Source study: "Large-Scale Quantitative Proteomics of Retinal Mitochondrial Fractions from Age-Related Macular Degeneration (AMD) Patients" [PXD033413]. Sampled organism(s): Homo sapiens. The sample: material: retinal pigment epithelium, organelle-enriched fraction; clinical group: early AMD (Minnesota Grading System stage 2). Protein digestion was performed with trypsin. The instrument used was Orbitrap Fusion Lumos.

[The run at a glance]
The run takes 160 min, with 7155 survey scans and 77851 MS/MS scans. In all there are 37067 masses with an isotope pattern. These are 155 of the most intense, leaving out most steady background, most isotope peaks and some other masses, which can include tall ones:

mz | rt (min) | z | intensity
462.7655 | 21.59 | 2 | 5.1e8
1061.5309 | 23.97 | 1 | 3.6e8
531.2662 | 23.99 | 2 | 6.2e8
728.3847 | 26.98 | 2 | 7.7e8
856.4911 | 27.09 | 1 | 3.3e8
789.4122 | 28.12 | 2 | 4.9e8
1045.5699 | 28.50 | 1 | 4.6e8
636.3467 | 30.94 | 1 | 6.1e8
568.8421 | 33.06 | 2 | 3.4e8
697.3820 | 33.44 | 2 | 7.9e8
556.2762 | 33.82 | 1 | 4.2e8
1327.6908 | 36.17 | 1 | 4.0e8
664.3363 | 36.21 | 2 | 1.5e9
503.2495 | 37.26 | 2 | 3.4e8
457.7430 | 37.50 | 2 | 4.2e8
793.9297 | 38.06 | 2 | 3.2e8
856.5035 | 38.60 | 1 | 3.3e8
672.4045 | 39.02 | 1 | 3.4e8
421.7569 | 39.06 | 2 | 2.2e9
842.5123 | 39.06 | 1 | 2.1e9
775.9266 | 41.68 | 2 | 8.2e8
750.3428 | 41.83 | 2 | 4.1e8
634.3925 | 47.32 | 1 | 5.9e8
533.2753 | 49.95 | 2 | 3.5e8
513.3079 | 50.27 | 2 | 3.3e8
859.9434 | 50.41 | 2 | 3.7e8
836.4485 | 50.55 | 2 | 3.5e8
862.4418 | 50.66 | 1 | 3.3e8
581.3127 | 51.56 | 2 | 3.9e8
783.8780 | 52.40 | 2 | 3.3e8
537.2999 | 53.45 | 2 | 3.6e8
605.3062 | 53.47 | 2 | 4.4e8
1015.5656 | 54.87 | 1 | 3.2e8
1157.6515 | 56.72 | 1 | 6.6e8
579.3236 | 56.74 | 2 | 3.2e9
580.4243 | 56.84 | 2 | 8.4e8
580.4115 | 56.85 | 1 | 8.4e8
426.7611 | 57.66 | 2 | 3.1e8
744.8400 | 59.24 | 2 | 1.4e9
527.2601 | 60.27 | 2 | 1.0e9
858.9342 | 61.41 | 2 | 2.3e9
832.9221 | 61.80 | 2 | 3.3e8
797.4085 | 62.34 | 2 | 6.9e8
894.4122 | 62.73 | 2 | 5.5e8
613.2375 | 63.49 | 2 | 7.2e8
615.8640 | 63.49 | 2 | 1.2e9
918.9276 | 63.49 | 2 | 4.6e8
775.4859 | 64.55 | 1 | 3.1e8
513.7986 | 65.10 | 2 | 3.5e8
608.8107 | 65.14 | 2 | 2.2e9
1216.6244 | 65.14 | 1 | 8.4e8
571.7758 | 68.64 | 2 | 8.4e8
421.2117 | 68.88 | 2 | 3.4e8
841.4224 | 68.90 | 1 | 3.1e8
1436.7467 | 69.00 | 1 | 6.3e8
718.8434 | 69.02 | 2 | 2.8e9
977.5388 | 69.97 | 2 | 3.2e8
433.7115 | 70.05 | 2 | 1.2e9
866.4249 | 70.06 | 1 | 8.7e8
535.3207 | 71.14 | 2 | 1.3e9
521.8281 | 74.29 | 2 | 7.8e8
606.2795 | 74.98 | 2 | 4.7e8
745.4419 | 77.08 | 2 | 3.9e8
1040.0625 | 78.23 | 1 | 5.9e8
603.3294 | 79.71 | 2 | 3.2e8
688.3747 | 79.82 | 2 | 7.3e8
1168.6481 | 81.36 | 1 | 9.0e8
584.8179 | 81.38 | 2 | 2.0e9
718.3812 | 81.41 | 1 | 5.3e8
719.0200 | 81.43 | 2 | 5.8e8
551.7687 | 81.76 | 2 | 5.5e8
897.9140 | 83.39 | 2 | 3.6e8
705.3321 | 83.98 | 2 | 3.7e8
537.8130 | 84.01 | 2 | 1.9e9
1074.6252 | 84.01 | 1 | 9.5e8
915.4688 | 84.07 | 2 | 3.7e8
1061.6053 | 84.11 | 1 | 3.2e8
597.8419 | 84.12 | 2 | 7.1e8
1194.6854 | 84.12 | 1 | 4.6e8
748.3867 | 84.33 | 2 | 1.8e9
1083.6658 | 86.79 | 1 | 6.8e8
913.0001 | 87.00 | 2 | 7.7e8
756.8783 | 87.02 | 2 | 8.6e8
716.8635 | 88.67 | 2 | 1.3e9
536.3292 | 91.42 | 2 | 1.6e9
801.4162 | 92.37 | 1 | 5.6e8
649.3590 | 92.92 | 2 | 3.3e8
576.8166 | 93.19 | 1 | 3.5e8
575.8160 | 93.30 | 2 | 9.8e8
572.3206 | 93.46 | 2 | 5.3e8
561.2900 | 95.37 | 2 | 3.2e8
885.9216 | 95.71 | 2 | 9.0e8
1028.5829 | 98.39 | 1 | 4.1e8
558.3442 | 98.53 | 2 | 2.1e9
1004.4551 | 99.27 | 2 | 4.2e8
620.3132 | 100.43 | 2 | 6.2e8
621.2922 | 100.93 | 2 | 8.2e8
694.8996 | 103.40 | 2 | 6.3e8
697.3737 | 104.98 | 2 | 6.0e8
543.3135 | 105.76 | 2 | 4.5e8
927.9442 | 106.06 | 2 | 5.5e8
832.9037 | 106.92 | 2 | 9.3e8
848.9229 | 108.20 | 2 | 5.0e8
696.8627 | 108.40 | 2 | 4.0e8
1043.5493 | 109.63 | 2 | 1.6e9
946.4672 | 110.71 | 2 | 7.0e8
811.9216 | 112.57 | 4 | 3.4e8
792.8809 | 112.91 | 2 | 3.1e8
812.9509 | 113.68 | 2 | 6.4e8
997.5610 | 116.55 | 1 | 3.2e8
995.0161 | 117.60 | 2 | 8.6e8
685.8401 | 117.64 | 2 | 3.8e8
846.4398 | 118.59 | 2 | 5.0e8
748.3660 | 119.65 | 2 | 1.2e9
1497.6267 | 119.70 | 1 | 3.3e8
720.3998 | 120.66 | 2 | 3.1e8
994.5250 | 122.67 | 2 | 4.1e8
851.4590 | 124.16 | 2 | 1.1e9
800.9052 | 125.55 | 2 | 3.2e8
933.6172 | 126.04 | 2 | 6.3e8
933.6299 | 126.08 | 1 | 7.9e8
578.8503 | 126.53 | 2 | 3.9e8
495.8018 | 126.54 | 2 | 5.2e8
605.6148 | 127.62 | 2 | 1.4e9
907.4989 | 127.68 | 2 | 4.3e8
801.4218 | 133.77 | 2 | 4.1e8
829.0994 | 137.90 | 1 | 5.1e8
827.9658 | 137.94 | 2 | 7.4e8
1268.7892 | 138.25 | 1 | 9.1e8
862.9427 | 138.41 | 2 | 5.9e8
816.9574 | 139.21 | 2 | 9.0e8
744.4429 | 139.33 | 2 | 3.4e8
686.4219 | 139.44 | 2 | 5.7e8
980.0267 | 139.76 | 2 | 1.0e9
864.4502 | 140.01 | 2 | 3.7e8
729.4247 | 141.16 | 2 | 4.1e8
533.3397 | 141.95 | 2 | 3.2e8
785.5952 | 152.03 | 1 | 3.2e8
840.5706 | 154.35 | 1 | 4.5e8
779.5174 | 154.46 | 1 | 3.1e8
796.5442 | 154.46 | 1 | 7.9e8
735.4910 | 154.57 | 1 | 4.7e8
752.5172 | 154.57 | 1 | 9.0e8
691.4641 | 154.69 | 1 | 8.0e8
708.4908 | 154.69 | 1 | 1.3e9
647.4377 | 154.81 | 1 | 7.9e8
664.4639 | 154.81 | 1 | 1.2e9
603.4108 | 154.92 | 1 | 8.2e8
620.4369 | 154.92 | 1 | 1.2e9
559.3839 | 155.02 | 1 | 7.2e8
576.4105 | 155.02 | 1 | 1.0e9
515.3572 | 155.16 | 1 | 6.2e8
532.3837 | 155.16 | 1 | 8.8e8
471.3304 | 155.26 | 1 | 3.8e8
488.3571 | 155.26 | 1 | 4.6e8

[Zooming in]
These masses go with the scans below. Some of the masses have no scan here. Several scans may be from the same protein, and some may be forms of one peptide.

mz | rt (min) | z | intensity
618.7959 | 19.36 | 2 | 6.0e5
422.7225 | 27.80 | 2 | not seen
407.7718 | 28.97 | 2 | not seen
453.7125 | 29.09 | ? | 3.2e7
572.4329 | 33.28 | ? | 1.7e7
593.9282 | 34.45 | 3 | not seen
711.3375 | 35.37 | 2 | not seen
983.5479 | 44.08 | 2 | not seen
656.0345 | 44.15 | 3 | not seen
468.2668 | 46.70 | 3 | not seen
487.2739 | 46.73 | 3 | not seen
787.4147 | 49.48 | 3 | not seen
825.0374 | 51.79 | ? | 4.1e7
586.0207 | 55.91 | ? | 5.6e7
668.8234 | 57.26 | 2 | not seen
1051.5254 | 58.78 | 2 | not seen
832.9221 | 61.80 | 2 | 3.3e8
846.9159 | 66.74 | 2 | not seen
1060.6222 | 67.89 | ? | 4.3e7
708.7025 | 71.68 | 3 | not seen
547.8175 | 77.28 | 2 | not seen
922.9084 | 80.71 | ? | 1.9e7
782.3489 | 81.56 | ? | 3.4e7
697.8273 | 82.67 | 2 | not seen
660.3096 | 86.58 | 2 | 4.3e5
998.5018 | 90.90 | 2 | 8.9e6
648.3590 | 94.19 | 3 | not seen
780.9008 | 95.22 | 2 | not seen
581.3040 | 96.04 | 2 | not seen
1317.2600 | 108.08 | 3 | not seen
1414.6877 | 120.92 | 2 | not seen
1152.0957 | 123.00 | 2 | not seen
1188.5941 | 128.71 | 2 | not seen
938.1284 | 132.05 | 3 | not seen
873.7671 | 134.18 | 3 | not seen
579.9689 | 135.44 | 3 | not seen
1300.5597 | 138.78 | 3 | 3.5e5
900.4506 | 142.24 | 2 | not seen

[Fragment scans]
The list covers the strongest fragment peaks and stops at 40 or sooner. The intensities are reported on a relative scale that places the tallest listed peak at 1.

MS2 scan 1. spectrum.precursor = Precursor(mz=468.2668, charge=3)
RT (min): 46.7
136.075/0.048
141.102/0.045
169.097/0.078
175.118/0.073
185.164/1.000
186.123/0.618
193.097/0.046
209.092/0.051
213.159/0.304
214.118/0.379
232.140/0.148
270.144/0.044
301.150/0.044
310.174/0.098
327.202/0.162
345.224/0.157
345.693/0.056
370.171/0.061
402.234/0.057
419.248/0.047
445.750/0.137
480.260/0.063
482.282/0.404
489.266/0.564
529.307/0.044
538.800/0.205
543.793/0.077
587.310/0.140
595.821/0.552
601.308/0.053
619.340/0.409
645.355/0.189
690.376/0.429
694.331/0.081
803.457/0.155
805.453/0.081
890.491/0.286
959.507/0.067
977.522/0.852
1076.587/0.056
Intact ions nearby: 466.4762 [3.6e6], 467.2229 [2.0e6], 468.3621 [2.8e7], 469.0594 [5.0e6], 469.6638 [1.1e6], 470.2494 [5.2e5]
Fragment assignments: 175.118 (y1) | 185.164 (a2) | 186.123 (int(VN-CO)) | 213.159 (b2) | 214.118 (int(VN)) | 232.140 (y2) | 301.150 (int(NVS)) | 310.174 (y5(2+)) | 327.202 (b3) | 345.224 (y3) | 345.693 (y6(2+)) | 402.234 (y7(2+)) | 445.750 (y8(2+)) | 480.260 (y9-H2O(2+)) | 482.282 (y4) | 489.266 (y9(2+)) | 538.800 (y10(2+)) | 587.310 (y11-NH3(2+)) | 595.821 (y11(2+)) | 619.340 (y5) | 645.355 (y12(2+)) | 690.376 (y6) | 803.457 (y7) | 890.491 (y8) | 959.507 (y9-H2O) | 977.522 (y9) | 1076.587 (y10)
Call: IVNVSSLAHHLGR
Probability correct: 99%
Source protein: Retinol dehydrogenase 11 (RDH11, Q8TC12)

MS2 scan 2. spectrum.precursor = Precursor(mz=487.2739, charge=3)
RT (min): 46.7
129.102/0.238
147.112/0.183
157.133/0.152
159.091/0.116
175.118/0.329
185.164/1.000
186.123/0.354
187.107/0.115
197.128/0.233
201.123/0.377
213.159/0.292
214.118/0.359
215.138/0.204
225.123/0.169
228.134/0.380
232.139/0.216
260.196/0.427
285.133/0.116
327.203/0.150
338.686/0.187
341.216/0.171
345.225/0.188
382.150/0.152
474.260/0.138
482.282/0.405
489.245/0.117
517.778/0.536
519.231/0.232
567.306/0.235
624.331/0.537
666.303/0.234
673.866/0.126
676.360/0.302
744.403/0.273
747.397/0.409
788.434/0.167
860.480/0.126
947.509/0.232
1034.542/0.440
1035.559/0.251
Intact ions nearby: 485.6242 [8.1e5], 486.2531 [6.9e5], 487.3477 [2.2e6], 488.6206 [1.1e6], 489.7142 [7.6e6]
Compared with scan 1, the neutral mass is about 57.02 Da heavier. The peaks in common include scan 1's b2, b3, y1, y2, y3 and y4. Moved by the same mass, divided by the ion's charge: that scan's y5 to 676.360, y5(2+) to 338.686, y6 to 747.397, y7 to 860.480, y8 to 947.509.
Fragment assignments: 175.118 (y1) | 185.164 (a2) | 186.123 (int(VN-CO)) | 187.107 (int(VS)) | 201.123 (int(SL)) | 213.159 (b2) | 214.118 (int(VN)) | 232.139 (y2) | 327.203 (b3) | 338.686 (y5(2+)) | 345.225 (y3) | 474.260 (y8(2+)) | 482.282 (y4) | 517.778 (y9(2+)) | 567.306 (y10(2+)) | 624.331 (y11(2+)) | 673.866 (y12(2+)) | 676.360 (y5) | 747.397 (y6) | 860.480 (y7) | 947.509 (y8) | 1034.542 (y9)
Call: IVNVSSLAH[+57.0215]HLGR
Probability correct: 90%
Source protein: Retinol dehydrogenase 11 (RDH11, Q8TC12)

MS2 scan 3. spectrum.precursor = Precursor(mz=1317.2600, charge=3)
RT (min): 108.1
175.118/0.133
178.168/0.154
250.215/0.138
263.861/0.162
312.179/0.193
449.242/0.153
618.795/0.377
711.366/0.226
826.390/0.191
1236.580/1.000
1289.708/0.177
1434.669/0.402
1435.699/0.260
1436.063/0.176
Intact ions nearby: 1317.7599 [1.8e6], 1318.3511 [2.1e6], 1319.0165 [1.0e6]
Fragment assignments: 175.118 (y1) | 312.179 (y2) | 618.795 (y10(2+)) | 711.366 (y5) | 826.390 (y6) | 1236.580 (y10) | 1434.669 (y25(2+))
Call: GSMYMQQQQPLLSTQDFNMAADIDPQNADVYHHR
Probability correct: 60%
Source protein: Mitochondrial import receptor subunit TOM70 (TOMM70, O94826), if the peptide is right

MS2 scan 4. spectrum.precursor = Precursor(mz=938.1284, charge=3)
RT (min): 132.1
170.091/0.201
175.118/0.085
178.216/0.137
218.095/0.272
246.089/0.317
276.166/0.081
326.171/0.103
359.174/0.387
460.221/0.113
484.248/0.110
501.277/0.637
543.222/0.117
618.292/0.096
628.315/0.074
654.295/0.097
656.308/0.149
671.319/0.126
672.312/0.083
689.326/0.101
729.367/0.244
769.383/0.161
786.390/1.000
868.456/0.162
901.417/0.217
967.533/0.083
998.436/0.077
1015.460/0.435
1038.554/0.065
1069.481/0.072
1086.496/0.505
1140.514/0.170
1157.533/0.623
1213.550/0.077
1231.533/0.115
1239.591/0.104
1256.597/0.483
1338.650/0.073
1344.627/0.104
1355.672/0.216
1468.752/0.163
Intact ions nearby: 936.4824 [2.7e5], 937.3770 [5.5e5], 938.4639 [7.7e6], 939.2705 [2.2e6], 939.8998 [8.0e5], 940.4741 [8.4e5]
Fragment assignments: 175.118 (y1) | 218.095 (a2) | 246.089 (b2) | 276.166 (y2) | 326.171 (int(PLD)) | 359.174 (b3) | 460.221 (b4) | 484.248 (y4-NH3) | 501.277 (y4) | 543.222 (int(PLDGC[+57.0215])) | 618.292 (b6) | 656.308 (int(PLDGC[+57.0215]I)) | 671.319 (b7-H2O) | 689.326 (b7) | 729.367 (y6) | 901.417 (y8) | 998.436 (y9-NH3) | 1015.460 (y9) | 1086.496 (y10) | 1140.514 (y11-NH3) | 1157.533 (y11) | 1231.533 (b12) | 1256.597 (y12) | 1338.650 (y13-NH3) | 1344.627 (b13) | 1355.672 (y13) | 1468.752 (y14)
Call: NMITGTAPLDGC[+57.0215]ILVVAANDGPMPQTR
Probability correct: 99%
Source protein: Elongation factor Tu, mitochondrial (TUFM, P49411)

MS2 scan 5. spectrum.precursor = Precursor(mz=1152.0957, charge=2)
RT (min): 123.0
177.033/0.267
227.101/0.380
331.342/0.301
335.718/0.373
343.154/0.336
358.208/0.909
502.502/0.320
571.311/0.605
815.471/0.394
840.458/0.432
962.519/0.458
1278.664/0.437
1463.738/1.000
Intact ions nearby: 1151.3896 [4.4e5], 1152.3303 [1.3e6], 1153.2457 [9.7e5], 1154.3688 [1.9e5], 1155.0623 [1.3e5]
Fragment assignments: 227.101 (b2) | 358.208 (y4) | 815.471 (y8) | 840.458 (b8) | 962.519 (y9) | 1463.738 (y13)
Call: PETTGIQIWSEVFTVEKPGGK
Probability correct: 90%
Source protein: Atlastin-3 (ATL3, Q6DD88)

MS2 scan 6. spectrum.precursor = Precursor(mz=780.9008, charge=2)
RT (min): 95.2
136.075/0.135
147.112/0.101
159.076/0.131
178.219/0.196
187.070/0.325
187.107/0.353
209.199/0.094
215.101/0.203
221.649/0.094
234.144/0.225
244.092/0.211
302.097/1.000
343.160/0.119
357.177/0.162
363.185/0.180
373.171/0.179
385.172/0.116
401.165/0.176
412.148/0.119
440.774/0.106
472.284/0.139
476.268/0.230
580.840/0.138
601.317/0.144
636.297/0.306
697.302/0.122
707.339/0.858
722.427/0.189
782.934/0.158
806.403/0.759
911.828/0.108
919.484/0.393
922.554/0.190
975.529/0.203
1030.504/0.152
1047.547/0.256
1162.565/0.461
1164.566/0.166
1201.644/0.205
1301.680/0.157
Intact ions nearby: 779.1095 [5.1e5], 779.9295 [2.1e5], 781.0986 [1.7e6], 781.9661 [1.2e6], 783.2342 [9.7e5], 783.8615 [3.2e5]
Fragment assignments: 147.112 (y1) | 234.144 (y2) | 244.092 (b2) | 357.177 (b3) | 363.185 (y3) | 476.268 (y4) | 707.339 (b12(2+)) | 919.484 (y8) | 1030.504 (y9-NH3) | 1047.547 (y9)
Call: NELRQNTDLLESK via the M+1 peak
Probability correct: 98%
Source protein: Unconventional myosin-XVIIIb (MYO18B, Q8IUG5)

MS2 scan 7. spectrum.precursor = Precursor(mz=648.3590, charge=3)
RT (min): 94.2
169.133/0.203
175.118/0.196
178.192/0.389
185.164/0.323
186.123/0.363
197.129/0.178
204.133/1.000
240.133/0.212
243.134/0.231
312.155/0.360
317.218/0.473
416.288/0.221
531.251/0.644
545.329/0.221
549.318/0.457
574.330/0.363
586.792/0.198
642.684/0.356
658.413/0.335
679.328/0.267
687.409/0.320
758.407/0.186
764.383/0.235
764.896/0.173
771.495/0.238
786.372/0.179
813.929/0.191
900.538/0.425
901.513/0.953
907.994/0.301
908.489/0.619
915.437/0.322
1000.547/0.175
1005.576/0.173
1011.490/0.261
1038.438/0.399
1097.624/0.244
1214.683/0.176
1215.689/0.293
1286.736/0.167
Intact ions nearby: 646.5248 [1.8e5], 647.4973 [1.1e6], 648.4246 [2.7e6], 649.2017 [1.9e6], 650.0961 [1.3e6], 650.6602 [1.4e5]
Fragment assignments: 186.123 (b2) | 204.133 (y2) | 317.218 (y3) | 416.288 (y4) | 545.329 (y5) | 586.792 (b10(2+)) | 642.684 (p-NH3(3+)) | 658.413 (y6) | 758.407 (y13(2+)) | 771.495 (y7) | 813.929 (b14(2+)) | 900.538 (y8) | 907.994 (y16(2+)) | 908.489 (y16(2+)+i) | 915.437 (b8) | 1286.736 (y11)
Call: KGELTQEEKELLEVIGK
Probability correct: 99%
Source protein: Ankyrin repeat and MYND domain-containing protein 2 (ANKMY2, Q8IV38)
Likely co-fragmented peptide: EAPVDVLTQIGR (2+), giving 175.118 (y1) | 574.330 (y5) | 687.409 (y6) | 901.513 (y8) | 1097.624 (y10)

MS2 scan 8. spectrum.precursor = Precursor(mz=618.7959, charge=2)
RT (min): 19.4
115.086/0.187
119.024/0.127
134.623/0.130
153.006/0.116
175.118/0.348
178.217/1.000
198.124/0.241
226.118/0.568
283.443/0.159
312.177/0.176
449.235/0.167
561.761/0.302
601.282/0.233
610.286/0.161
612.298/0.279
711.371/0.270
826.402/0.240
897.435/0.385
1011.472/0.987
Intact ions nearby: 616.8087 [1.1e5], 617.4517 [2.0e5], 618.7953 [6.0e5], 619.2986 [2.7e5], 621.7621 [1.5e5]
Fragment assignments: 175.118 (y1) | 198.124 (a2) | 226.118 (b2) | 312.177 (y2) | 449.235 (y3) | 561.761 (y9-NH3(2+)) | 610.286 (p-NH3(2+)) | 612.298 (y4) | 711.371 (y5) | 897.435 (y7) | 1011.472 (y8)
Call: PQNADVYHHR
Probability correct: 99%
Source protein: Mitochondrial import receptor subunit TOM70 (TOMM70, O94826)

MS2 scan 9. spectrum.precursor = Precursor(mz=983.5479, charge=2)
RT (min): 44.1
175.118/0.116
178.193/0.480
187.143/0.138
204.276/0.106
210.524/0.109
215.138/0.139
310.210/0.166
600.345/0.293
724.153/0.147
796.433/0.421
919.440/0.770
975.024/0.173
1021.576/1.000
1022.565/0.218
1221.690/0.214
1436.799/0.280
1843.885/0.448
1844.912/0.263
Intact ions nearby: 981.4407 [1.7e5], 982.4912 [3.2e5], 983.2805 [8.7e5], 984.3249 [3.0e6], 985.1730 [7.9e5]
Fragment assignments: 187.143 (a2) | 215.138 (b2) | 310.210 (b3-H2O) | 796.433 (y8) | 1021.576 (y10) | 1221.690 (y12)
Call: LTLTTSQSLPKPSSHGLAK
Probability correct: 90%
Source protein: Hyccin (HYCC1, Q9BYI3)

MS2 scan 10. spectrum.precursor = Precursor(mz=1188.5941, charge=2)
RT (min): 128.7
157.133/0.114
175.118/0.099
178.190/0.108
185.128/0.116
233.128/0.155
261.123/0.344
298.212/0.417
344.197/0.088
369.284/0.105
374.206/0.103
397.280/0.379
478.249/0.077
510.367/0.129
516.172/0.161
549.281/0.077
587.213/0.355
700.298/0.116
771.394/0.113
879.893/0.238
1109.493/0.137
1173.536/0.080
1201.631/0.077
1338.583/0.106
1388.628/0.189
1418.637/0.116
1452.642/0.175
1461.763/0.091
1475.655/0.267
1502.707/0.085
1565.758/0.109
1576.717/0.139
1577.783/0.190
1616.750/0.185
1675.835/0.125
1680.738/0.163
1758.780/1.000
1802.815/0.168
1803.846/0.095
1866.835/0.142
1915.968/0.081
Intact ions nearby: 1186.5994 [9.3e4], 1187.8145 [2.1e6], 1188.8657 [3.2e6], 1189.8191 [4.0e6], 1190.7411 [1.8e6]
Fragment assignments: 157.133 (a2) | 175.118 (y1) | 185.128 (b2) | 298.212 (b3) | 369.284 (a4) | 397.280 (b4) | 478.249 (y4) | 510.367 (b5) | 549.281 (y5) | 1109.493 (y10) | 1338.583 (y12) | 1452.642 (y13) | 1616.750 (y15-CH4SO) | 1680.738 (y15) | 1866.835 (y16)
Call: ALLVLWDINTQSNEETAGM[+15.9949]VR
Probability correct: 99%
Source protein: Retinol dehydrogenase 10 (RDH10, Q8IZV5)
Likely co-fragmented peptide: VFPYIPWGPDVNNTVC[+57.0215]TNER (2+), giving 344.197 (b3) | 1418.637 (y12) | 1475.655 (y13) | 1758.780 (y15)

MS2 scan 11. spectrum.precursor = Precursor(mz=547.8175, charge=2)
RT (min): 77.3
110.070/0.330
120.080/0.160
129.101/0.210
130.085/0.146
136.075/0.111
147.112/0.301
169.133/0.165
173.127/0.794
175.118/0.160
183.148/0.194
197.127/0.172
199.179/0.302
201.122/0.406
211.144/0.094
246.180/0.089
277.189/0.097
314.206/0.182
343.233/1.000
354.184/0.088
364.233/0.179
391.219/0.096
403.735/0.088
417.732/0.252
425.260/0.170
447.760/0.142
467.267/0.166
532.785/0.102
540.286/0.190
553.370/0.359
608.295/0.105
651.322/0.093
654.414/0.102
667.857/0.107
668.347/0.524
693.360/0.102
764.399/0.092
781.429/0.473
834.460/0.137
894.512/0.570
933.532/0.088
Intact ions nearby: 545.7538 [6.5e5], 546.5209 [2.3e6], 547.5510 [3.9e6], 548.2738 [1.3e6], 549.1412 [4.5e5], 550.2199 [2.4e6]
Fragment assignments: 110.070 (Imm-H) | 173.127 (a2) | 175.118 (y1) | 201.122 (b2) | 314.206 (b3) | 391.219 (y6(2+)) | 425.260 (y3) | 447.760 (y7(2+)) | 540.286 (y4) | 651.322 (y5-NH3) | 668.347 (y5) | 764.399 (y6-NH3) | 781.429 (y6) | 894.512 (y7)
Call: SILLQDHIR
Probability correct: 99%
Source protein: Atlastin-3 (ATL3, Q6DD88)

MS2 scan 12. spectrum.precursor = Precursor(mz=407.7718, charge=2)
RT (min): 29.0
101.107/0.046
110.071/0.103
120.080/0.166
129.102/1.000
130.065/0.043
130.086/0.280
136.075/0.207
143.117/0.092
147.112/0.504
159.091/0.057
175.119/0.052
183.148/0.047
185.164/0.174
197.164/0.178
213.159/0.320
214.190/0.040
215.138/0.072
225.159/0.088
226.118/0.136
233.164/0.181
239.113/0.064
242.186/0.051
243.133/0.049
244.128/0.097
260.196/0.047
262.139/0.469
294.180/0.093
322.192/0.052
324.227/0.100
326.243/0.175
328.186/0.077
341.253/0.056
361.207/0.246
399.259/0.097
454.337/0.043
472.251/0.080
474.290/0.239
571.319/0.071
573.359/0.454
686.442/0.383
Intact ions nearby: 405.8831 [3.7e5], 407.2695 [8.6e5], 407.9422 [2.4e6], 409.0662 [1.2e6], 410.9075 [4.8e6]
Fragment assignments: 101.107 (a1) | 129.102 (y1-H2O) | 130.086 (y1-NH3) | 147.112 (y1) | 185.164 (int(LV-CO)) | 213.159 (int(LV)) | 214.190 (a2) | 225.159 (b2-NH3) | 242.186 (b2) | 244.128 (y2-H2O) | 262.139 (y2) | 324.227 (b3-NH3) | 326.243 (int(LVL)) | 328.186 (int(LVD)) | 341.253 (b3) | 361.207 (y3) | 399.259 (p-NH3(2+)) | 454.337 (b4) | 474.290 (y4) | 573.359 (y5) | 686.442 (y6)
Call: KLVLVDK
Probability correct: 99%
Source protein: Interphotoreceptor matrix proteoglycan 2 (IMPG2, Q9BZV3)

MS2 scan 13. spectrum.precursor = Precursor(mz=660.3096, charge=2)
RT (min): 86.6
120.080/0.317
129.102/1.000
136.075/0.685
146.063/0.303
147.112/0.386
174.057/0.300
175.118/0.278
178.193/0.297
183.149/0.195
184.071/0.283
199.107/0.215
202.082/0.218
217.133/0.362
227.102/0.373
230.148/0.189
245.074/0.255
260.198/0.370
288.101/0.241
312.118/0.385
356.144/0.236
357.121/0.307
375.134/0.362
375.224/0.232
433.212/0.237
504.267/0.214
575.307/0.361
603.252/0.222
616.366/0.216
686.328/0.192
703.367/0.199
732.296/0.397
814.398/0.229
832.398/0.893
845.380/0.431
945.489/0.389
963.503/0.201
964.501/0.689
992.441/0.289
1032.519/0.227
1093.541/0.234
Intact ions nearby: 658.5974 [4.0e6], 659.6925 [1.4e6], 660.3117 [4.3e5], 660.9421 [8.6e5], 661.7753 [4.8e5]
Fragment assignments: 129.102 (y1-H2O) | 146.063 (a1) | 147.112 (y1) | 174.057 (b1) | 260.198 (y2) | 288.101 (b2) | 357.121 (b3-H2O) | 375.134 (b3) | 375.224 (y3) | 504.267 (y4) | 575.307 (y5) | 686.328 (y6-NH3) | 703.367 (y6) | 814.398 (y7-H2O) | 832.398 (y7) | 945.489 (y8) | 1032.519 (y9)
Call: [+42.0106]-MNSLEQAEDLK
Probability correct: 99%
Source protein: Nuclear envelope phosphatase-regulatory subunit 1 (CNEP1R1, Q8N9A8)

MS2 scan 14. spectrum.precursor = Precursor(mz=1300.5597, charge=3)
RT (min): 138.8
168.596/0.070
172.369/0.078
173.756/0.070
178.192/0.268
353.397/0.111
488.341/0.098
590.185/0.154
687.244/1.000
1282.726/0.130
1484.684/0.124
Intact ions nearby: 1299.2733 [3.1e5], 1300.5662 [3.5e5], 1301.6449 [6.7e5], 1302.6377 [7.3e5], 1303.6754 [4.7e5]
Fragment assignments: 590.185 (y5) | 687.244 (y6) | 1484.684 (b12)
Call: FWHDSEEVLGHFPYPDPSQWTDEELGIPPDDED via the M+1 peak
Probability correct: 60%
Source protein: NADH dehydrogenase [ubiquinone] 1 beta subcomplex subunit 2, mitochondrial (NDUFB2, O95178), if the peptide is right

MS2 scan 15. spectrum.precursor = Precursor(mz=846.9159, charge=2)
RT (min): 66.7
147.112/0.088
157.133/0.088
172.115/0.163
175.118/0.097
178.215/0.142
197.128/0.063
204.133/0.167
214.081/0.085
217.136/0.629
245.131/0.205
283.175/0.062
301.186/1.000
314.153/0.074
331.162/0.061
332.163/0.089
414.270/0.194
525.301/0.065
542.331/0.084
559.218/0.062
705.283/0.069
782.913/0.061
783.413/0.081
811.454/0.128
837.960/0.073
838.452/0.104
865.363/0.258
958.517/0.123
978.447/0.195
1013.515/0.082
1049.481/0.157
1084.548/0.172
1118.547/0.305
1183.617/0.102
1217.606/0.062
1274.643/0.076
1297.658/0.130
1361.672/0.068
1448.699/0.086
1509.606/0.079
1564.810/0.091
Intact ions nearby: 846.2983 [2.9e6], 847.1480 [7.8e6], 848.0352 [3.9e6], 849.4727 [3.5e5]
Fragment assignments: 147.112 (y1) | 204.133 (y2) | 217.136 (a2) | 245.131 (b2) | 283.175 (y3-H2O) | 301.186 (y3) | 314.153 (b3-H2O) | 331.162 (int(SSGV)) | 332.163 (b3) | 414.270 (y4) | 525.301 (y5-NH3) | 542.331 (y5) | 958.517 (y9) | 1118.547 (y10) | 1217.606 (y11) | 1274.643 (y12) | 1361.672 (y13) | 1448.699 (y14)
Call: MLSSGVC[+57.0215]TS[+27.9949]TVQLPGK
Probability correct: 45%
Alternatives: MLSSGVC[+57.0215]T[+27.9949]STVQLPGK (prob. 25%); MLSSGVC[+57.0215]TST[+27.9949]VQLPGK (prob. 20%)
Source protein: Retinol dehydrogenase 11 (RDH11, Q8TC12)

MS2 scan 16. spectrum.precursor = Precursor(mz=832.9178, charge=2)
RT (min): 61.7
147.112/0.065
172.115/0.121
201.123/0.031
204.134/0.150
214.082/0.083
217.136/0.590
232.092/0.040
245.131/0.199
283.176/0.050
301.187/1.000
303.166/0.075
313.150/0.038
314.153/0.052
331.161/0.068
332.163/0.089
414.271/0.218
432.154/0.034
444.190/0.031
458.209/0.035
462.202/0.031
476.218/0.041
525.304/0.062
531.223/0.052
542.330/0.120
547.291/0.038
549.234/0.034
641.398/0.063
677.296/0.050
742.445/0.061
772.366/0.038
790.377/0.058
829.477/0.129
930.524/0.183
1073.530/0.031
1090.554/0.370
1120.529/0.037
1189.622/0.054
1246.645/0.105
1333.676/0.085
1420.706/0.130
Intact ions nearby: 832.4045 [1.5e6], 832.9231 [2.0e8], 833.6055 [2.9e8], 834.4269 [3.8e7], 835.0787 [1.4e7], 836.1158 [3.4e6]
Fragment assignments: 147.112 (y1) | 201.123 (int(LS)) | 204.134 (y2) | 214.082 (int(SSG-H2O)) | 217.136 (a2) | 232.092 (int(SSG)) | 245.131 (b2) | 283.176 (y3-H2O) | 301.187 (y3) | 314.153 (b3-H2O) | 331.161 (int(SSGV)) | 332.163 (b3) | 414.271 (y4) | 458.209 (b5-H2O) | 476.218 (b5) | 525.304 (y5-NH3) | 542.330 (y5) | 641.398 (y6) | 742.445 (y7) | 829.477 (y8) | 930.524 (y9) | 1073.530 (y10-NH3) | 1090.554 (y10) | 1189.622 (y11) | 1246.645 (y12) | 1333.676 (y13) | 1420.706 (y14)
Call: MLSSGVC[+57.0215]TSTVQLPGK
Probability correct: 99%
Source protein: Retinol dehydrogenase 11 (RDH11, Q8TC12)

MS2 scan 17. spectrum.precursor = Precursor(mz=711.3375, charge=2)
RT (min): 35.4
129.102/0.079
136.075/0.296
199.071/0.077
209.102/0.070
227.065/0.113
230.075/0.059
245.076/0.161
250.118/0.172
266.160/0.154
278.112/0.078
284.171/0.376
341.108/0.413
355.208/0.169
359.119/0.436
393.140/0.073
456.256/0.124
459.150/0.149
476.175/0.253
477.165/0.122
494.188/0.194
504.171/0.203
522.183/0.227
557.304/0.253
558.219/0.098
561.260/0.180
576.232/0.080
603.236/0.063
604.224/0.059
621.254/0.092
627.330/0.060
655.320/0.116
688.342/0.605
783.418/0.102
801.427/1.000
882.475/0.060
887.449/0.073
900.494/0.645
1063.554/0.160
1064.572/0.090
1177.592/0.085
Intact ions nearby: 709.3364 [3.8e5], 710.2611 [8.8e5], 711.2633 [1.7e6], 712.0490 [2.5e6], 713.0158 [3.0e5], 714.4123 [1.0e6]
Fragment assignments: 129.102 (y1-H2O) | 136.075 (Imm-Y) | 209.102 (int(AH)) | 227.065 (b2-H2O) | 230.075 (int(DN)) | 245.076 (b2) | 250.118 (int(NY-CO)) | 266.160 (y2-H2O) | 278.112 (int(NY)) | 284.171 (y2) | 341.108 (b3-H2O) | 355.208 (y3) | 359.119 (b3) | 393.140 (int(DNY)) | 456.256 (y4) | 494.188 (a4) | 504.171 (b4-H2O) | 522.183 (b4) | 557.304 (y5) | 603.236 (b5-H2O) | 604.224 (b5-NH3) | 621.254 (b5) | 688.342 (y6) | 783.418 (y7-H2O) | 801.427 (y7) | 900.494 (y8) | 1063.554 (y9) | 1177.592 (y10)
Call: EDNYVIMTTAHK
Probability correct: 99%
Source protein: Endoplasmic reticulum lectin 1 (ERLEC1, Q96DZ1)

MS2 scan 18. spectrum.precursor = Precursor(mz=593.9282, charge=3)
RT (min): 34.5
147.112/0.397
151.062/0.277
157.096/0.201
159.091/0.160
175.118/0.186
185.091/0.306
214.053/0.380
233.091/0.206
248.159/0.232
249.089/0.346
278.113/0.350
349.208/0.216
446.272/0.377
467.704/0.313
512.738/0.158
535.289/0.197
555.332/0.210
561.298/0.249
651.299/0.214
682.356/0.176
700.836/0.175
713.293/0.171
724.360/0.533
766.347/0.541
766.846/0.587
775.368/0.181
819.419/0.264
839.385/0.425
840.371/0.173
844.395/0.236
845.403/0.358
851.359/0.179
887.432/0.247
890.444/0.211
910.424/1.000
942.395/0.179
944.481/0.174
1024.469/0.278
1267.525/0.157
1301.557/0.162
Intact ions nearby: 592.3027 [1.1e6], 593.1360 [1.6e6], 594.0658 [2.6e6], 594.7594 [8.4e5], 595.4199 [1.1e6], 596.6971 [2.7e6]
Fragment assignments: 147.112 (y1) | 159.091 (Imm-W) | 185.091 (b2-CH4SO) | 248.159 (y2) | 249.089 (b2) | 349.208 (y3) | 535.289 (y4) | 651.299 (y10(2+)) | 682.356 (y5) | 700.836 (y11(2+)) | 766.347 (y12(2+)) | 766.846 (y12(2+)+i) | 819.419 (y6) | 890.444 (y7)
Call: TM[+15.9949]MVNC[+57.0215]HAHFWTTK
Probability correct: 98%
Source protein: Retinol dehydrogenase 10 (RDH10, Q8IZV5)
Likely co-fragmented peptide: YNADYDLSAR (2+), giving 175.118 (y1) | 278.113 (b2) | 446.272 (y4) | 561.298 (y5) | 724.360 (y6) | 839.385 (y7) | 910.424 (y8) | 1024.469 (y9)

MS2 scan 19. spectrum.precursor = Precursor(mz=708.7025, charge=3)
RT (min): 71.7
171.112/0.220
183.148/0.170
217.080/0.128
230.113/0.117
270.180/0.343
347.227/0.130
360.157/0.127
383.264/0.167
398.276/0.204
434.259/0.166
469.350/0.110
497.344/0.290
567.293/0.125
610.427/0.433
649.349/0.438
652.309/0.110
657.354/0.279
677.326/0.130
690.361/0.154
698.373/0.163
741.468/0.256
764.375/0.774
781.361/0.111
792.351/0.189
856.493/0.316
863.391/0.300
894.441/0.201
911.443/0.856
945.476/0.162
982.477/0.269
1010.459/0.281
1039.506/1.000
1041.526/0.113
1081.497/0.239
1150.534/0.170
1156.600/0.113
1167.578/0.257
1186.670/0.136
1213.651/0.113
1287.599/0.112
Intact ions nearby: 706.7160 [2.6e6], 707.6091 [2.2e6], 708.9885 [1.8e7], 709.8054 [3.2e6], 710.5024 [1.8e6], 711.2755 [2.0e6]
Fragment assignments: 171.112 (int(VA)) | 217.080 (int(DT)) | 230.113 (int(TQ)) | 270.180 (int(VAV)) | 347.227 (y3) | 360.157 (int(LMD)) | 383.264 (int(AVVL)) | 398.276 (b4) | 434.259 (y4) | 469.350 (a5) | 497.344 (b5) | 610.427 (b6) | 649.349 (y6) | 741.468 (b7) | 764.375 (y7) | 856.493 (b8) | 911.443 (y8) | 982.477 (y9) | 1039.506 (y10) | 1150.534 (y11-NH3) | 1213.651 (b12)
Call: KVAVVLMDTQGAFDSQSTVK
Probability correct: 99%
Source protein: Atlastin-3 (ATL3, Q6DD88)

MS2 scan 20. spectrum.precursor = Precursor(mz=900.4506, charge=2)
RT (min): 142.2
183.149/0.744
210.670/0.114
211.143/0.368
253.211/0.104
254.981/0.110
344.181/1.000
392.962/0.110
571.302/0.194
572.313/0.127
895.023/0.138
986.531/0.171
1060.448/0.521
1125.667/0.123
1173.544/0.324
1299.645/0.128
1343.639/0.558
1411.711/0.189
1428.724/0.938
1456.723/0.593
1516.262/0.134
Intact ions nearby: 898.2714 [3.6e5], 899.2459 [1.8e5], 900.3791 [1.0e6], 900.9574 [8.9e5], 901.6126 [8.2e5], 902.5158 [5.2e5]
Fragment assignments: 183.149 (int(LP-CO)) | 211.143 (int(LP)) | 344.181 (y3) | 571.302 (b4) | 1060.448 (b8) | 1173.544 (b9) | 1343.639 (b11) | 1428.724 (a12) | 1456.723 (b12)
Call: RLWDVS[+27.9949]C[+57.0215]DLLGLPID
Probability correct: 35%
Source protein: Retinol dehydrogenase 11 (RDH11, Q8TC12), if the peptide is right

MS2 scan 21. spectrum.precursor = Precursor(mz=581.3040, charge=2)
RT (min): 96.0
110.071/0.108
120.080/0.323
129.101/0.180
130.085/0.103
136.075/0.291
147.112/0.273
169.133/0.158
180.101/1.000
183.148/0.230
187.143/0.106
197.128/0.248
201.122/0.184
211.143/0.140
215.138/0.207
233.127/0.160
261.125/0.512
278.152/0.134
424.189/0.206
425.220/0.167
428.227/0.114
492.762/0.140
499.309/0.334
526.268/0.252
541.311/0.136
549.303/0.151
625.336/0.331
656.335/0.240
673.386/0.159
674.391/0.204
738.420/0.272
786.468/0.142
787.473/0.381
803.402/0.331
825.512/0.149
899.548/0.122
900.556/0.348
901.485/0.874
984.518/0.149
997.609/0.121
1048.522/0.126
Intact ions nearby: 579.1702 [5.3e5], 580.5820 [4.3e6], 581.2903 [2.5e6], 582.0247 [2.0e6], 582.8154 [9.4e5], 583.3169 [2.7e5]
Fragment assignments: 120.080 (Imm-F) | 129.101 (y1-H2O) | 130.085 (y1-NH3) | 136.075 (Imm-Y) | 147.112 (y1) | 197.128 (b2-CH4SO) | 201.122 (int(VT)) | 233.127 (a2) | 261.125 (b2) | 278.152 (y2) | 424.189 (b3) | 425.220 (y3) | 526.268 (y4) | 549.303 (p-CH4SO(2+)) | 625.336 (y5) | 673.386 (b6-CH4SO) | 738.420 (y6) | 901.485 (y7) | 984.518 (y8-CH4SO) | 1048.522 (y8)
Call: LM[+15.9949]YIVTFMK
Probability correct: 99%
Source protein: Retinol dehydrogenase 10 (RDH10, Q8IZV5)

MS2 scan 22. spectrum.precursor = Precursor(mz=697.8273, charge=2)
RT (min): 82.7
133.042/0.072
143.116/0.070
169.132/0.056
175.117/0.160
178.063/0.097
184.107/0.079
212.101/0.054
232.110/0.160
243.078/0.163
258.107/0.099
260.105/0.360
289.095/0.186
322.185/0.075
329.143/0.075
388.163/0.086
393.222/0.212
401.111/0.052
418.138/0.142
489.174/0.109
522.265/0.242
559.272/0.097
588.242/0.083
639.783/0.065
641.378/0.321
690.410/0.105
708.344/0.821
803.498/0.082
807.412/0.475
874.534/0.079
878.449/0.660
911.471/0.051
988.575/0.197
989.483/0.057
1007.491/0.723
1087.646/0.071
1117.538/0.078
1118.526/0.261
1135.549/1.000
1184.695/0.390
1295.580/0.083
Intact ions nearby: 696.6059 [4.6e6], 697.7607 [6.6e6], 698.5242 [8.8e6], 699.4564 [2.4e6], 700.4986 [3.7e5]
Fragment assignments: 133.042 (Imm-C(cam)) | 175.117 (y1) | 232.110 (a2) | 258.107 (int(QE)) | 260.105 (b2) | 289.095 (int(C[+57.0215]Q)) | 322.185 (y2) | 329.143 (int(QEA)) | 388.163 (b3) | 393.222 (y3) | 418.138 (int(C[+57.0215]QE)) | 489.174 (int(C[+57.0215]QEA)) | 522.265 (y4) | 559.272 (y9-H2O(2+)) | 588.242 (b5) | 639.783 (y10-NH3(2+)) | 708.344 (y5) | 807.412 (y6) | 878.449 (y7) | 989.483 (y8-H2O) | 1007.491 (y8) | 1117.538 (y9-H2O) | 1118.526 (y9-NH3) | 1135.549 (y9) | 1295.580 (y10)
Call: VC[+57.0215]QEAVWEAFR
Probability correct: 99%
Source protein: Interphotoreceptor matrix proteoglycan 2 (IMPG2, Q9BZV3)
Likely co-fragmented peptide: NPPVNAISTTLLR (2+), giving 212.101 (b2) | 690.410 (y6) | 803.498 (y7) | 874.534 (y8) | 988.575 (y9) | 1087.646 (y10) | 1184.695 (y11)

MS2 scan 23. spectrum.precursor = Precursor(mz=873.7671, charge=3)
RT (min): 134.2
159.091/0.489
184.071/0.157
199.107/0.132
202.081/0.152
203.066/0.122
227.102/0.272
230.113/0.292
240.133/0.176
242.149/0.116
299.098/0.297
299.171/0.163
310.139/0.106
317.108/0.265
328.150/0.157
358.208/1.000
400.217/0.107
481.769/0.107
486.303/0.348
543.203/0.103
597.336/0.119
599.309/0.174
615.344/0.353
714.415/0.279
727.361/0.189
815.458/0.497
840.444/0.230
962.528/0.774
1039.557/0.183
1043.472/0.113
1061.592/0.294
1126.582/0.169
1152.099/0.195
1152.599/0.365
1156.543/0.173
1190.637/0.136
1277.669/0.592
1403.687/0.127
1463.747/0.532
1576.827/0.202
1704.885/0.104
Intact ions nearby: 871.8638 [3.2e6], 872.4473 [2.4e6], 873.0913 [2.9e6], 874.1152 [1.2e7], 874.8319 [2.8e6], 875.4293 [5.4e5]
Against scan 5, this peptide measures about 316.10 Da heavier. The peaks in common include scan 5's y4, y8, y9 and y13. Moved by the same mass: scan 5's b2 to 543.203 (b6 here), b8 to 1156.543 (b12 here).
Fragment assignments: 159.091 (Imm-W) | 184.071 (b3-H2O) | 199.107 (int(PE-CO)) | 202.081 (b3) | 203.066 (int(SD)) | 227.102 (int(PE)) | 242.149 (int(IQ)) | 299.098 (b4-H2O) | 299.171 (y6-H2O(2+)) | 310.139 (int(PET-H2O)) | 317.108 (b4) | 328.150 (int(PET)) | 358.208 (y4) | 400.217 (int(TGIQ)) | 481.769 (y9(2+)) | 486.303 (y5) | 543.203 (b6) | 597.336 (y6-H2O) | 615.344 (y6) | 714.415 (y7) | 815.458 (y8) | 962.528 (y9) | 1061.592 (y10) | 1152.099 (y21(2+)) | 1152.599 (y21(2+)+i) | 1156.543 (b12) | 1190.637 (y11) | 1277.669 (y12) | 1463.747 (y13) | 1576.827 (y14) | 1704.885 (y15)
Call: GGSDPETTGIQIWSEVFTVEKPGGK
Probability correct: 99%
Source protein: Atlastin-3 (ATL3, Q6DD88)

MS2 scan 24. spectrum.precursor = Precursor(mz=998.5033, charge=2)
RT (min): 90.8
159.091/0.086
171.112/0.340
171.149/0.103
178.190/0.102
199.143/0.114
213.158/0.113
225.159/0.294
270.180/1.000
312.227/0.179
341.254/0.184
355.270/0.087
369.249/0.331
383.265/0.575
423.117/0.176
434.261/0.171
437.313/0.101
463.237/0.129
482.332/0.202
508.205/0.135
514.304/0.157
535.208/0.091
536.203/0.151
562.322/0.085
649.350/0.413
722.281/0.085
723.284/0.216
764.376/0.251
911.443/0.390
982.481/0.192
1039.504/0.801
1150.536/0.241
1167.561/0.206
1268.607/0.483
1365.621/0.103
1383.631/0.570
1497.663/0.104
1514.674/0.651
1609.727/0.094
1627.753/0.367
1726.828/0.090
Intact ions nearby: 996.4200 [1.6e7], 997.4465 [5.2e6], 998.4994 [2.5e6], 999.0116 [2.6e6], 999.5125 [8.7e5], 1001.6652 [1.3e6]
Compared with scan 19, the neutral mass is about 128.09 Da lighter. The peaks in common include scan 19's y4, y6, y7, y8, y9 and y10. Moved by the same mass: scan 19's b4 to 270.180 (b3 here), b5 to 369.249 (b4 here), b6 to 482.332 (b5 here).
Fragment assignments: 171.112 (b2) | 171.149 (int(VV-CO)) | 199.143 (int(VV)) | 213.158 (int(VL)) | 270.180 (b3) | 312.227 (int(VVL)) | 341.254 (a4) | 369.249 (b4) | 383.265 (int(AVVL)) | 434.261 (y4) | 482.332 (b5) | 562.322 (y5) | 649.350 (y6) | 764.376 (y7) | 911.443 (y8) | 982.481 (y9) | 1039.504 (y10) | 1150.536 (y11-NH3) | 1167.561 (y11) | 1268.607 (y12) | 1365.621 (y13-H2O) | 1383.631 (y13) | 1514.674 (y14) | 1627.753 (y15) | 1726.828 (y16)
Call: VAVVLMDTQGAFDSQSTVK
Probability correct: 99%
Source protein: Atlastin-3 (ATL3, Q6DD88)

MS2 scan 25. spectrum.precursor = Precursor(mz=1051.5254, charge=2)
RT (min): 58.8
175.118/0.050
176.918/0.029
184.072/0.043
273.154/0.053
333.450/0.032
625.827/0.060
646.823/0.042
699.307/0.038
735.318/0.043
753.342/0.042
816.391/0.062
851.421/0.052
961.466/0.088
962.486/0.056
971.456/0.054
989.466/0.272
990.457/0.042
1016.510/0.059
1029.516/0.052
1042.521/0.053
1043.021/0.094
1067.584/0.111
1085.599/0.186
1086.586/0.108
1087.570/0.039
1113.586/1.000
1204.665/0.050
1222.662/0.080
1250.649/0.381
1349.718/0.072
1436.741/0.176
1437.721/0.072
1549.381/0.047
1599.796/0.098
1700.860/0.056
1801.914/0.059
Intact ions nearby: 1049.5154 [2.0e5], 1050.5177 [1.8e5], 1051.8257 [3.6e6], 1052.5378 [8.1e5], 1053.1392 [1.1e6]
Fragment assignments: 175.118 (y1) | 184.072 (b3-H2O) | 625.827 (y11(2+)) | 753.342 (b8) | 961.466 (a10) | 971.456 (b10-H2O) | 989.466 (b10) | 1042.521 (p-H2O(2+)) | 1043.021 (p-NH3(2+)) | 1113.586 (y10) | 1250.649 (y11) | 1349.718 (y12) | 1436.741 (y13) | 1599.796 (y14) | 1700.860 (y15) | 1801.914 (y16)
Call: GSGVTTYSVHPGTVQS[+27.9949]ELVR
Probability correct: 25%
Alternatives: GSGVTTYSVHPGT[+27.9949]VQSELVR (prob. 10%)
Source protein: Retinol dehydrogenase 11 (RDH11, Q8TC12), if the peptide is right

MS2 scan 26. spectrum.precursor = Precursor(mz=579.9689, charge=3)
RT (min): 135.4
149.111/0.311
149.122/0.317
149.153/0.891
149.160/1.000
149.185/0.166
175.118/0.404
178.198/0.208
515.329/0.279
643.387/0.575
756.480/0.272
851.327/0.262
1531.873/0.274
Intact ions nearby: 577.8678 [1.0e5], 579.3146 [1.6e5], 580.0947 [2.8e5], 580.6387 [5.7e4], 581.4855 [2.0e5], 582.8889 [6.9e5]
Fragment assignments: 175.118 (y1) | 515.329 (y4) | 643.387 (y5) | 756.480 (y6) | 851.327 (b7-H2O)
Call: FPYC[+57.0215]EATLLQQLVR
Probability correct: 90%
Source protein: Ankyrin repeat and MYND domain-containing protein 2 (ANKMY2, Q8IV38)

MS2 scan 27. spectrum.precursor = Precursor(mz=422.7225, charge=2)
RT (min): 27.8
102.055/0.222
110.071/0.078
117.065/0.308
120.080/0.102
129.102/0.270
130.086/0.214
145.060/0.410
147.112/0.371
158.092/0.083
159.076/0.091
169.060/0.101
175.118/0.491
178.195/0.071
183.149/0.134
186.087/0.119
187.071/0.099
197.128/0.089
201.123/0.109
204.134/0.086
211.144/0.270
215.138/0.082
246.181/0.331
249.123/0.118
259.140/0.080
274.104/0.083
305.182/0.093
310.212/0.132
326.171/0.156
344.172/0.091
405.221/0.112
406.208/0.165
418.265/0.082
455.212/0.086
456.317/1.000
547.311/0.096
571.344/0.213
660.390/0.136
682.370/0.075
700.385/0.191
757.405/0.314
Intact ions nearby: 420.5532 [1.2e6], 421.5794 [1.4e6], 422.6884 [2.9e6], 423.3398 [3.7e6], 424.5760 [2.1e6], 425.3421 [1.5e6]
Fragment assignments: 102.055 (Imm-E) | 117.065 (a2) | 129.102 (y1-H2O) | 130.086 (y1-NH3) | 145.060 (b2) | 147.112 (y1) | 159.076 (int(GE-CO)) | 169.060 (int(GE-H2O)) | 183.149 (int(PL-CO)) | 187.071 (int(GE)) | 211.144 (int(PL)) | 246.181 (y2) | 274.104 (b3) | 310.212 (int(PLV)) | 326.171 (int(DPL)) | 455.212 (int(EDPL)) | 456.317 (y4) | 571.344 (y5) | 682.370 (y6-H2O) | 700.385 (y6) | 757.405 (y7)
Call: SGEDPLVK
Probability correct: 99%
Source protein: Guanine nucleotide-binding protein G(T) subunit gamma-T1 (GNGT1, P63211) (or a close relative)

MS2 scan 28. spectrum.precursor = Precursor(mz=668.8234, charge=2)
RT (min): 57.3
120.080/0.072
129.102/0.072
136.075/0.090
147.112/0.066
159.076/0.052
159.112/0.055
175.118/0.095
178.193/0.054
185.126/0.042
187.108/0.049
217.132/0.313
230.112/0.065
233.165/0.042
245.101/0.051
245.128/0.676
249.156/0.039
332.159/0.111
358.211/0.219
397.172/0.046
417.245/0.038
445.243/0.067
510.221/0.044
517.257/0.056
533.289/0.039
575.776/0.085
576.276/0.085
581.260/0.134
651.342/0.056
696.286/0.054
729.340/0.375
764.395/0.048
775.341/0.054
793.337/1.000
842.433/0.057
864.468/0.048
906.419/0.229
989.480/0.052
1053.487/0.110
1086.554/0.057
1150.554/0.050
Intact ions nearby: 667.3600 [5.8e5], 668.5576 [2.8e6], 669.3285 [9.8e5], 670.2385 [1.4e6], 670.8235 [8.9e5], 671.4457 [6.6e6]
Fragment assignments: 120.080 (Imm-F) | 129.102 (y1-H2O) | 147.112 (y1) | 159.076 (int(AS)) | 159.112 (a2) | 187.108 (b2) | 217.132 (int(PF-CO)) | 245.128 (int(PF)) | 332.159 (int(SPF)) | 358.211 (int(PFL)) | 397.172 (y7(2+)) | 445.243 (int(SPFL)) | 510.221 (y4) | 517.257 (y5-CH4SO) | 575.776 (y10(2+)) | 576.276 (y10(2+)+i) | 581.260 (y5) | 696.286 (y6) | 729.340 (y7-CH4SO) | 793.337 (y7) | 906.419 (y8) | 1053.487 (y9) | 1150.554 (y10)
Call: VSPFLPDASM[+15.9949]EK
Probability correct: 99%
Source protein: Interphotoreceptor matrix proteoglycan 2 (IMPG2, Q9BZV3)

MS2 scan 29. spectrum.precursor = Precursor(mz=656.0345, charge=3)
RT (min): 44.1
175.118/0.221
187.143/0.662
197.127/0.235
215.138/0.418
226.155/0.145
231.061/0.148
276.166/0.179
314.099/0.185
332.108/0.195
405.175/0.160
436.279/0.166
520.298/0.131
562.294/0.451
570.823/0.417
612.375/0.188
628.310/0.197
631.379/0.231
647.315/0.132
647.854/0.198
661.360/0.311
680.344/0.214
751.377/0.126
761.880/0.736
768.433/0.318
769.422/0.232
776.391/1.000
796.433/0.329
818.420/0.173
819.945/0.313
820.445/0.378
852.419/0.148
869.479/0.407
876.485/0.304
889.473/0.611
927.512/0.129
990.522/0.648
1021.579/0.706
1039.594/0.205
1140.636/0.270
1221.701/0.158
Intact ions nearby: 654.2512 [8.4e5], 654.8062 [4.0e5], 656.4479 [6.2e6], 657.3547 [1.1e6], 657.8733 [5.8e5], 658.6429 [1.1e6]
The same neutral mass as scan 9, at another charge and at about the same time. Shared peaks include scan 9's b2, y8, y10 and y12.
Fragment assignments: 187.143 (a2) | 197.127 (b2-H2O) | 215.138 (b2) | 769.422 (y15(2+)) | 796.433 (y8) | 819.945 (y16(2+)) | 820.445 (y16(2+)+i) | 876.485 (y17(2+)) | 927.512 (b9-H2O) | 1021.579 (y10) | 1221.701 (y12)
Call: LTLTTSQSLPKPSSHGLAK
Probability correct: 90%
Source protein: Hyccin (HYCC1, Q9BYI3)
Likely co-fragmented peptide: TATGLTHIIETR (2+), giving 175.118 (y1) | 276.166 (y2) | 631.379 (y5) | 768.433 (y6) | 869.479 (y7) | 1039.594 (y9) | 1140.636 (y10)

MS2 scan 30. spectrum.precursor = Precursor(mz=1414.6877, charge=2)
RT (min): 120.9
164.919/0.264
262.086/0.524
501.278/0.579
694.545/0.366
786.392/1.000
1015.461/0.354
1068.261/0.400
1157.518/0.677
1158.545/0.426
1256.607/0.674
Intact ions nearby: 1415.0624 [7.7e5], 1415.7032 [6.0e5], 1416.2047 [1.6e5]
Against scan 4, this peptide measures about 16.00 Da heavier. Shared peaks include that scan's y4, y9 and y12. Moved by the same mass: that scan's b2 to 262.086.
Fragment assignments: 262.086 (b2) | 501.278 (y4) | 786.392 (y7) | 1015.461 (y9) | 1256.607 (y12)
Call: NM[+15.9949]ITGTAPLDGC[+57.0215]ILVVAANDGPMPQTR
Probability correct: 60%
Source protein: Elongation factor Tu, mitochondrial (TUFM, P49411), if the peptide is right

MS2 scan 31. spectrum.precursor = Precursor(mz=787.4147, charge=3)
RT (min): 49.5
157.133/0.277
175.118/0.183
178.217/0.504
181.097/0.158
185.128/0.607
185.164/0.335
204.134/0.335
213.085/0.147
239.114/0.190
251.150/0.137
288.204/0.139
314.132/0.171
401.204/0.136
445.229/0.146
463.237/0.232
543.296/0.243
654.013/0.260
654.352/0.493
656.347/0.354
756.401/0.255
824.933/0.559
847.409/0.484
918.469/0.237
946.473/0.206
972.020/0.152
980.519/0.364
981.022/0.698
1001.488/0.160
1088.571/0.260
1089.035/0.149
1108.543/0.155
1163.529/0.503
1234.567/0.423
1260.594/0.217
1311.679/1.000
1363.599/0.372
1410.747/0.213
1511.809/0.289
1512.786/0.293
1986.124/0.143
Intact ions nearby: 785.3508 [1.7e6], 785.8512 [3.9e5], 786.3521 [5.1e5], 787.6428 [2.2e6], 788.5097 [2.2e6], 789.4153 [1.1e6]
Fragment assignments: 157.133 (a2) | 185.128 (b2) | 204.134 (y2) | 213.085 (int(DP)) | 239.114 (int(HT)) | 251.150 (int(IH)) | 314.132 (int(TDP)) | 401.204 (b4) | 463.237 (y4) | 543.296 (y10(2+)) | 656.347 (y12(2+)) | 756.401 (y14(2+)) | 824.933 (y15(2+)) | 972.020 (y18-NH3(2+)) | 980.519 (y18(2+)) | 981.022 (y18(2+)+i) | 1088.571 (y20(2+)) | 1311.679 (y12) | 1410.747 (y13) | 1511.809 (y14)
Call: IATDPTIHTVPEGRPVNVC[+57.0215]VGK
Probability correct: 90%
Source protein: Alpha-1,2-mannosyltransferase ALG9 (ALG9, Q9H6U8)
Likely co-fragmented peptide: IVEAGC[+57.0215]VC[+57.0215]NDAVIR (2+), giving 175.118 (y1) | 288.204 (y2) | 847.409 (y7) | 946.473 (y8) | 1163.529 (y10) | 1234.567 (y11) | 1363.599 (y12)

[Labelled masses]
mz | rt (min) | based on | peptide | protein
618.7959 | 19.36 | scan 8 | PQNADVYHHR | TOMM70
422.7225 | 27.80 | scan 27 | SGEDPLVK | GNGT1 (or a close relative)
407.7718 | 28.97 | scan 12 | KLVLVDK | IMPG2
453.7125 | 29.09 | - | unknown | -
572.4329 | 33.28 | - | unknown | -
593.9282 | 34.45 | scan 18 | TM[+15.9949]MVNC[+57.0215]HAHFWTTK | RDH10
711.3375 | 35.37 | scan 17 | EDNYVIMTTAHK | ERLEC1
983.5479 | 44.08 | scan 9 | LTLTTSQSLPKPSSHGLAK | HYCC1
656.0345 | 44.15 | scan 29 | LTLTTSQSLPKPSSHGLAK | HYCC1
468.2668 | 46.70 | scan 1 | IVNVSSLAHHLGR | RDH11
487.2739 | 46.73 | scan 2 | IVNVSSLAH[+57.0215]HLGR | RDH11
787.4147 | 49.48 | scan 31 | IATDPTIHTVPEGRPVNVC[+57.0215]VGK | ALG9
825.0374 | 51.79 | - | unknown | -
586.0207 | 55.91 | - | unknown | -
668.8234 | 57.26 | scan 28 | VSPFLPDASM[+15.9949]EK | IMPG2
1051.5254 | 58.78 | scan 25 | GSGVTTYSVHPGTVQS[+27.9949]ELVR (only a guess) | RDH11, if the peptide is right
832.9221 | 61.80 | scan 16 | MLSSGVC[+57.0215]TSTVQLPGK | RDH11
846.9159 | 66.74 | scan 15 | MLSSGVC[+57.0215]TS[+27.9949]TVQLPGK (site uncertain) | RDH11
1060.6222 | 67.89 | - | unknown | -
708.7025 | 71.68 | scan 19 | KVAVVLMDTQGAFDSQSTVK | ATL3
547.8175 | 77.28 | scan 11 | SILLQDHIR | ATL3
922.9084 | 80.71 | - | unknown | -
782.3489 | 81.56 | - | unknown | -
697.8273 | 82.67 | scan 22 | VC[+57.0215]QEAVWEAFR | IMPG2
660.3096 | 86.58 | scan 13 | [+42.0106]-MNSLEQAEDLK | CNEP1R1
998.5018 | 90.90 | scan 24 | VAVVLMDTQGAFDSQSTVK | ATL3
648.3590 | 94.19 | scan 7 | KGELTQEEKELLEVIGK | ANKMY2
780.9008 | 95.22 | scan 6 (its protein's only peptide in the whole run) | NELRQNTDLLESK via the M+1 peak | MYO18B (rests on one peptide)
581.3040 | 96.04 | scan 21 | LM[+15.9949]YIVTFMK | RDH10
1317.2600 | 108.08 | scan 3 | GSMYMQQQQPLLSTQDFNMAADIDPQNADVYHHR (uncertain) | TOMM70, if the peptide is right
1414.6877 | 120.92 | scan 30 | NM[+15.9949]ITGTAPLDGC[+57.0215]ILVVAANDGPMPQTR (uncertain) | TUFM, if the peptide is right
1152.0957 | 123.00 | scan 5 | PETTGIQIWSEVFTVEKPGGK | ATL3
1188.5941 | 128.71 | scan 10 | ALLVLWDINTQSNEETAGM[+15.9949]VR | RDH10
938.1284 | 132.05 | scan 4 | NMITGTAPLDGC[+57.0215]ILVVAANDGPMPQTR | TUFM
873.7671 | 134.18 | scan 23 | GGSDPETTGIQIWSEVFTVEKPGGK | ATL3
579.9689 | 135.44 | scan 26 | FPYC[+57.0215]EATLLQQLVR | ANKMY2
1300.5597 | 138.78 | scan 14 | FWHDSEEVLGHFPYPDPSQWTDEELGIPPDDED via the M+1 peak (uncertain) | NDUFB2, if the peptide is right
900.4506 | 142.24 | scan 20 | RLWDVS[+27.9949]C[+57.0215]DLLGLPID (only a guess) | RDH11, if the peptide is right

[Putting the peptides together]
- Scans 1, 2, 15 and 16: 2 peptides of Retinol dehydrogenase 11 (RDH11, Q8TC12). These scans cover residues 27-42 and 172-184 of its 318 residues. Scans 20 and 25 may belong here too.
- Scans 5, 11, 19, 23 and 24: 5 peptides of Atlastin-3 (ATL3, Q6DD88). These scans cover residues 48-56 and 110-154 of its 541 residues.
- Scans 7 and 26: 2 peptides of Ankyrin repeat and MYND domain-containing protein 2 (ANKMY2, Q8IV38). These scans cover residues 6-22 and 274-287 of its 441 residues.
- Scans 10, 18 and 21: 3 peptides of Retinol dehydrogenase 10 (RDH10, Q8IZV5). These scans cover residues 61-81, 165-178 and 292-300 of its 341 residues.
- Scans 12, 22 and 28: 3 peptides of Interphotoreceptor matrix proteoglycan 2 (IMPG2, Q9BZV3). These scans cover residues 112-122, 582-593 and 648-654 of its 1241 residues.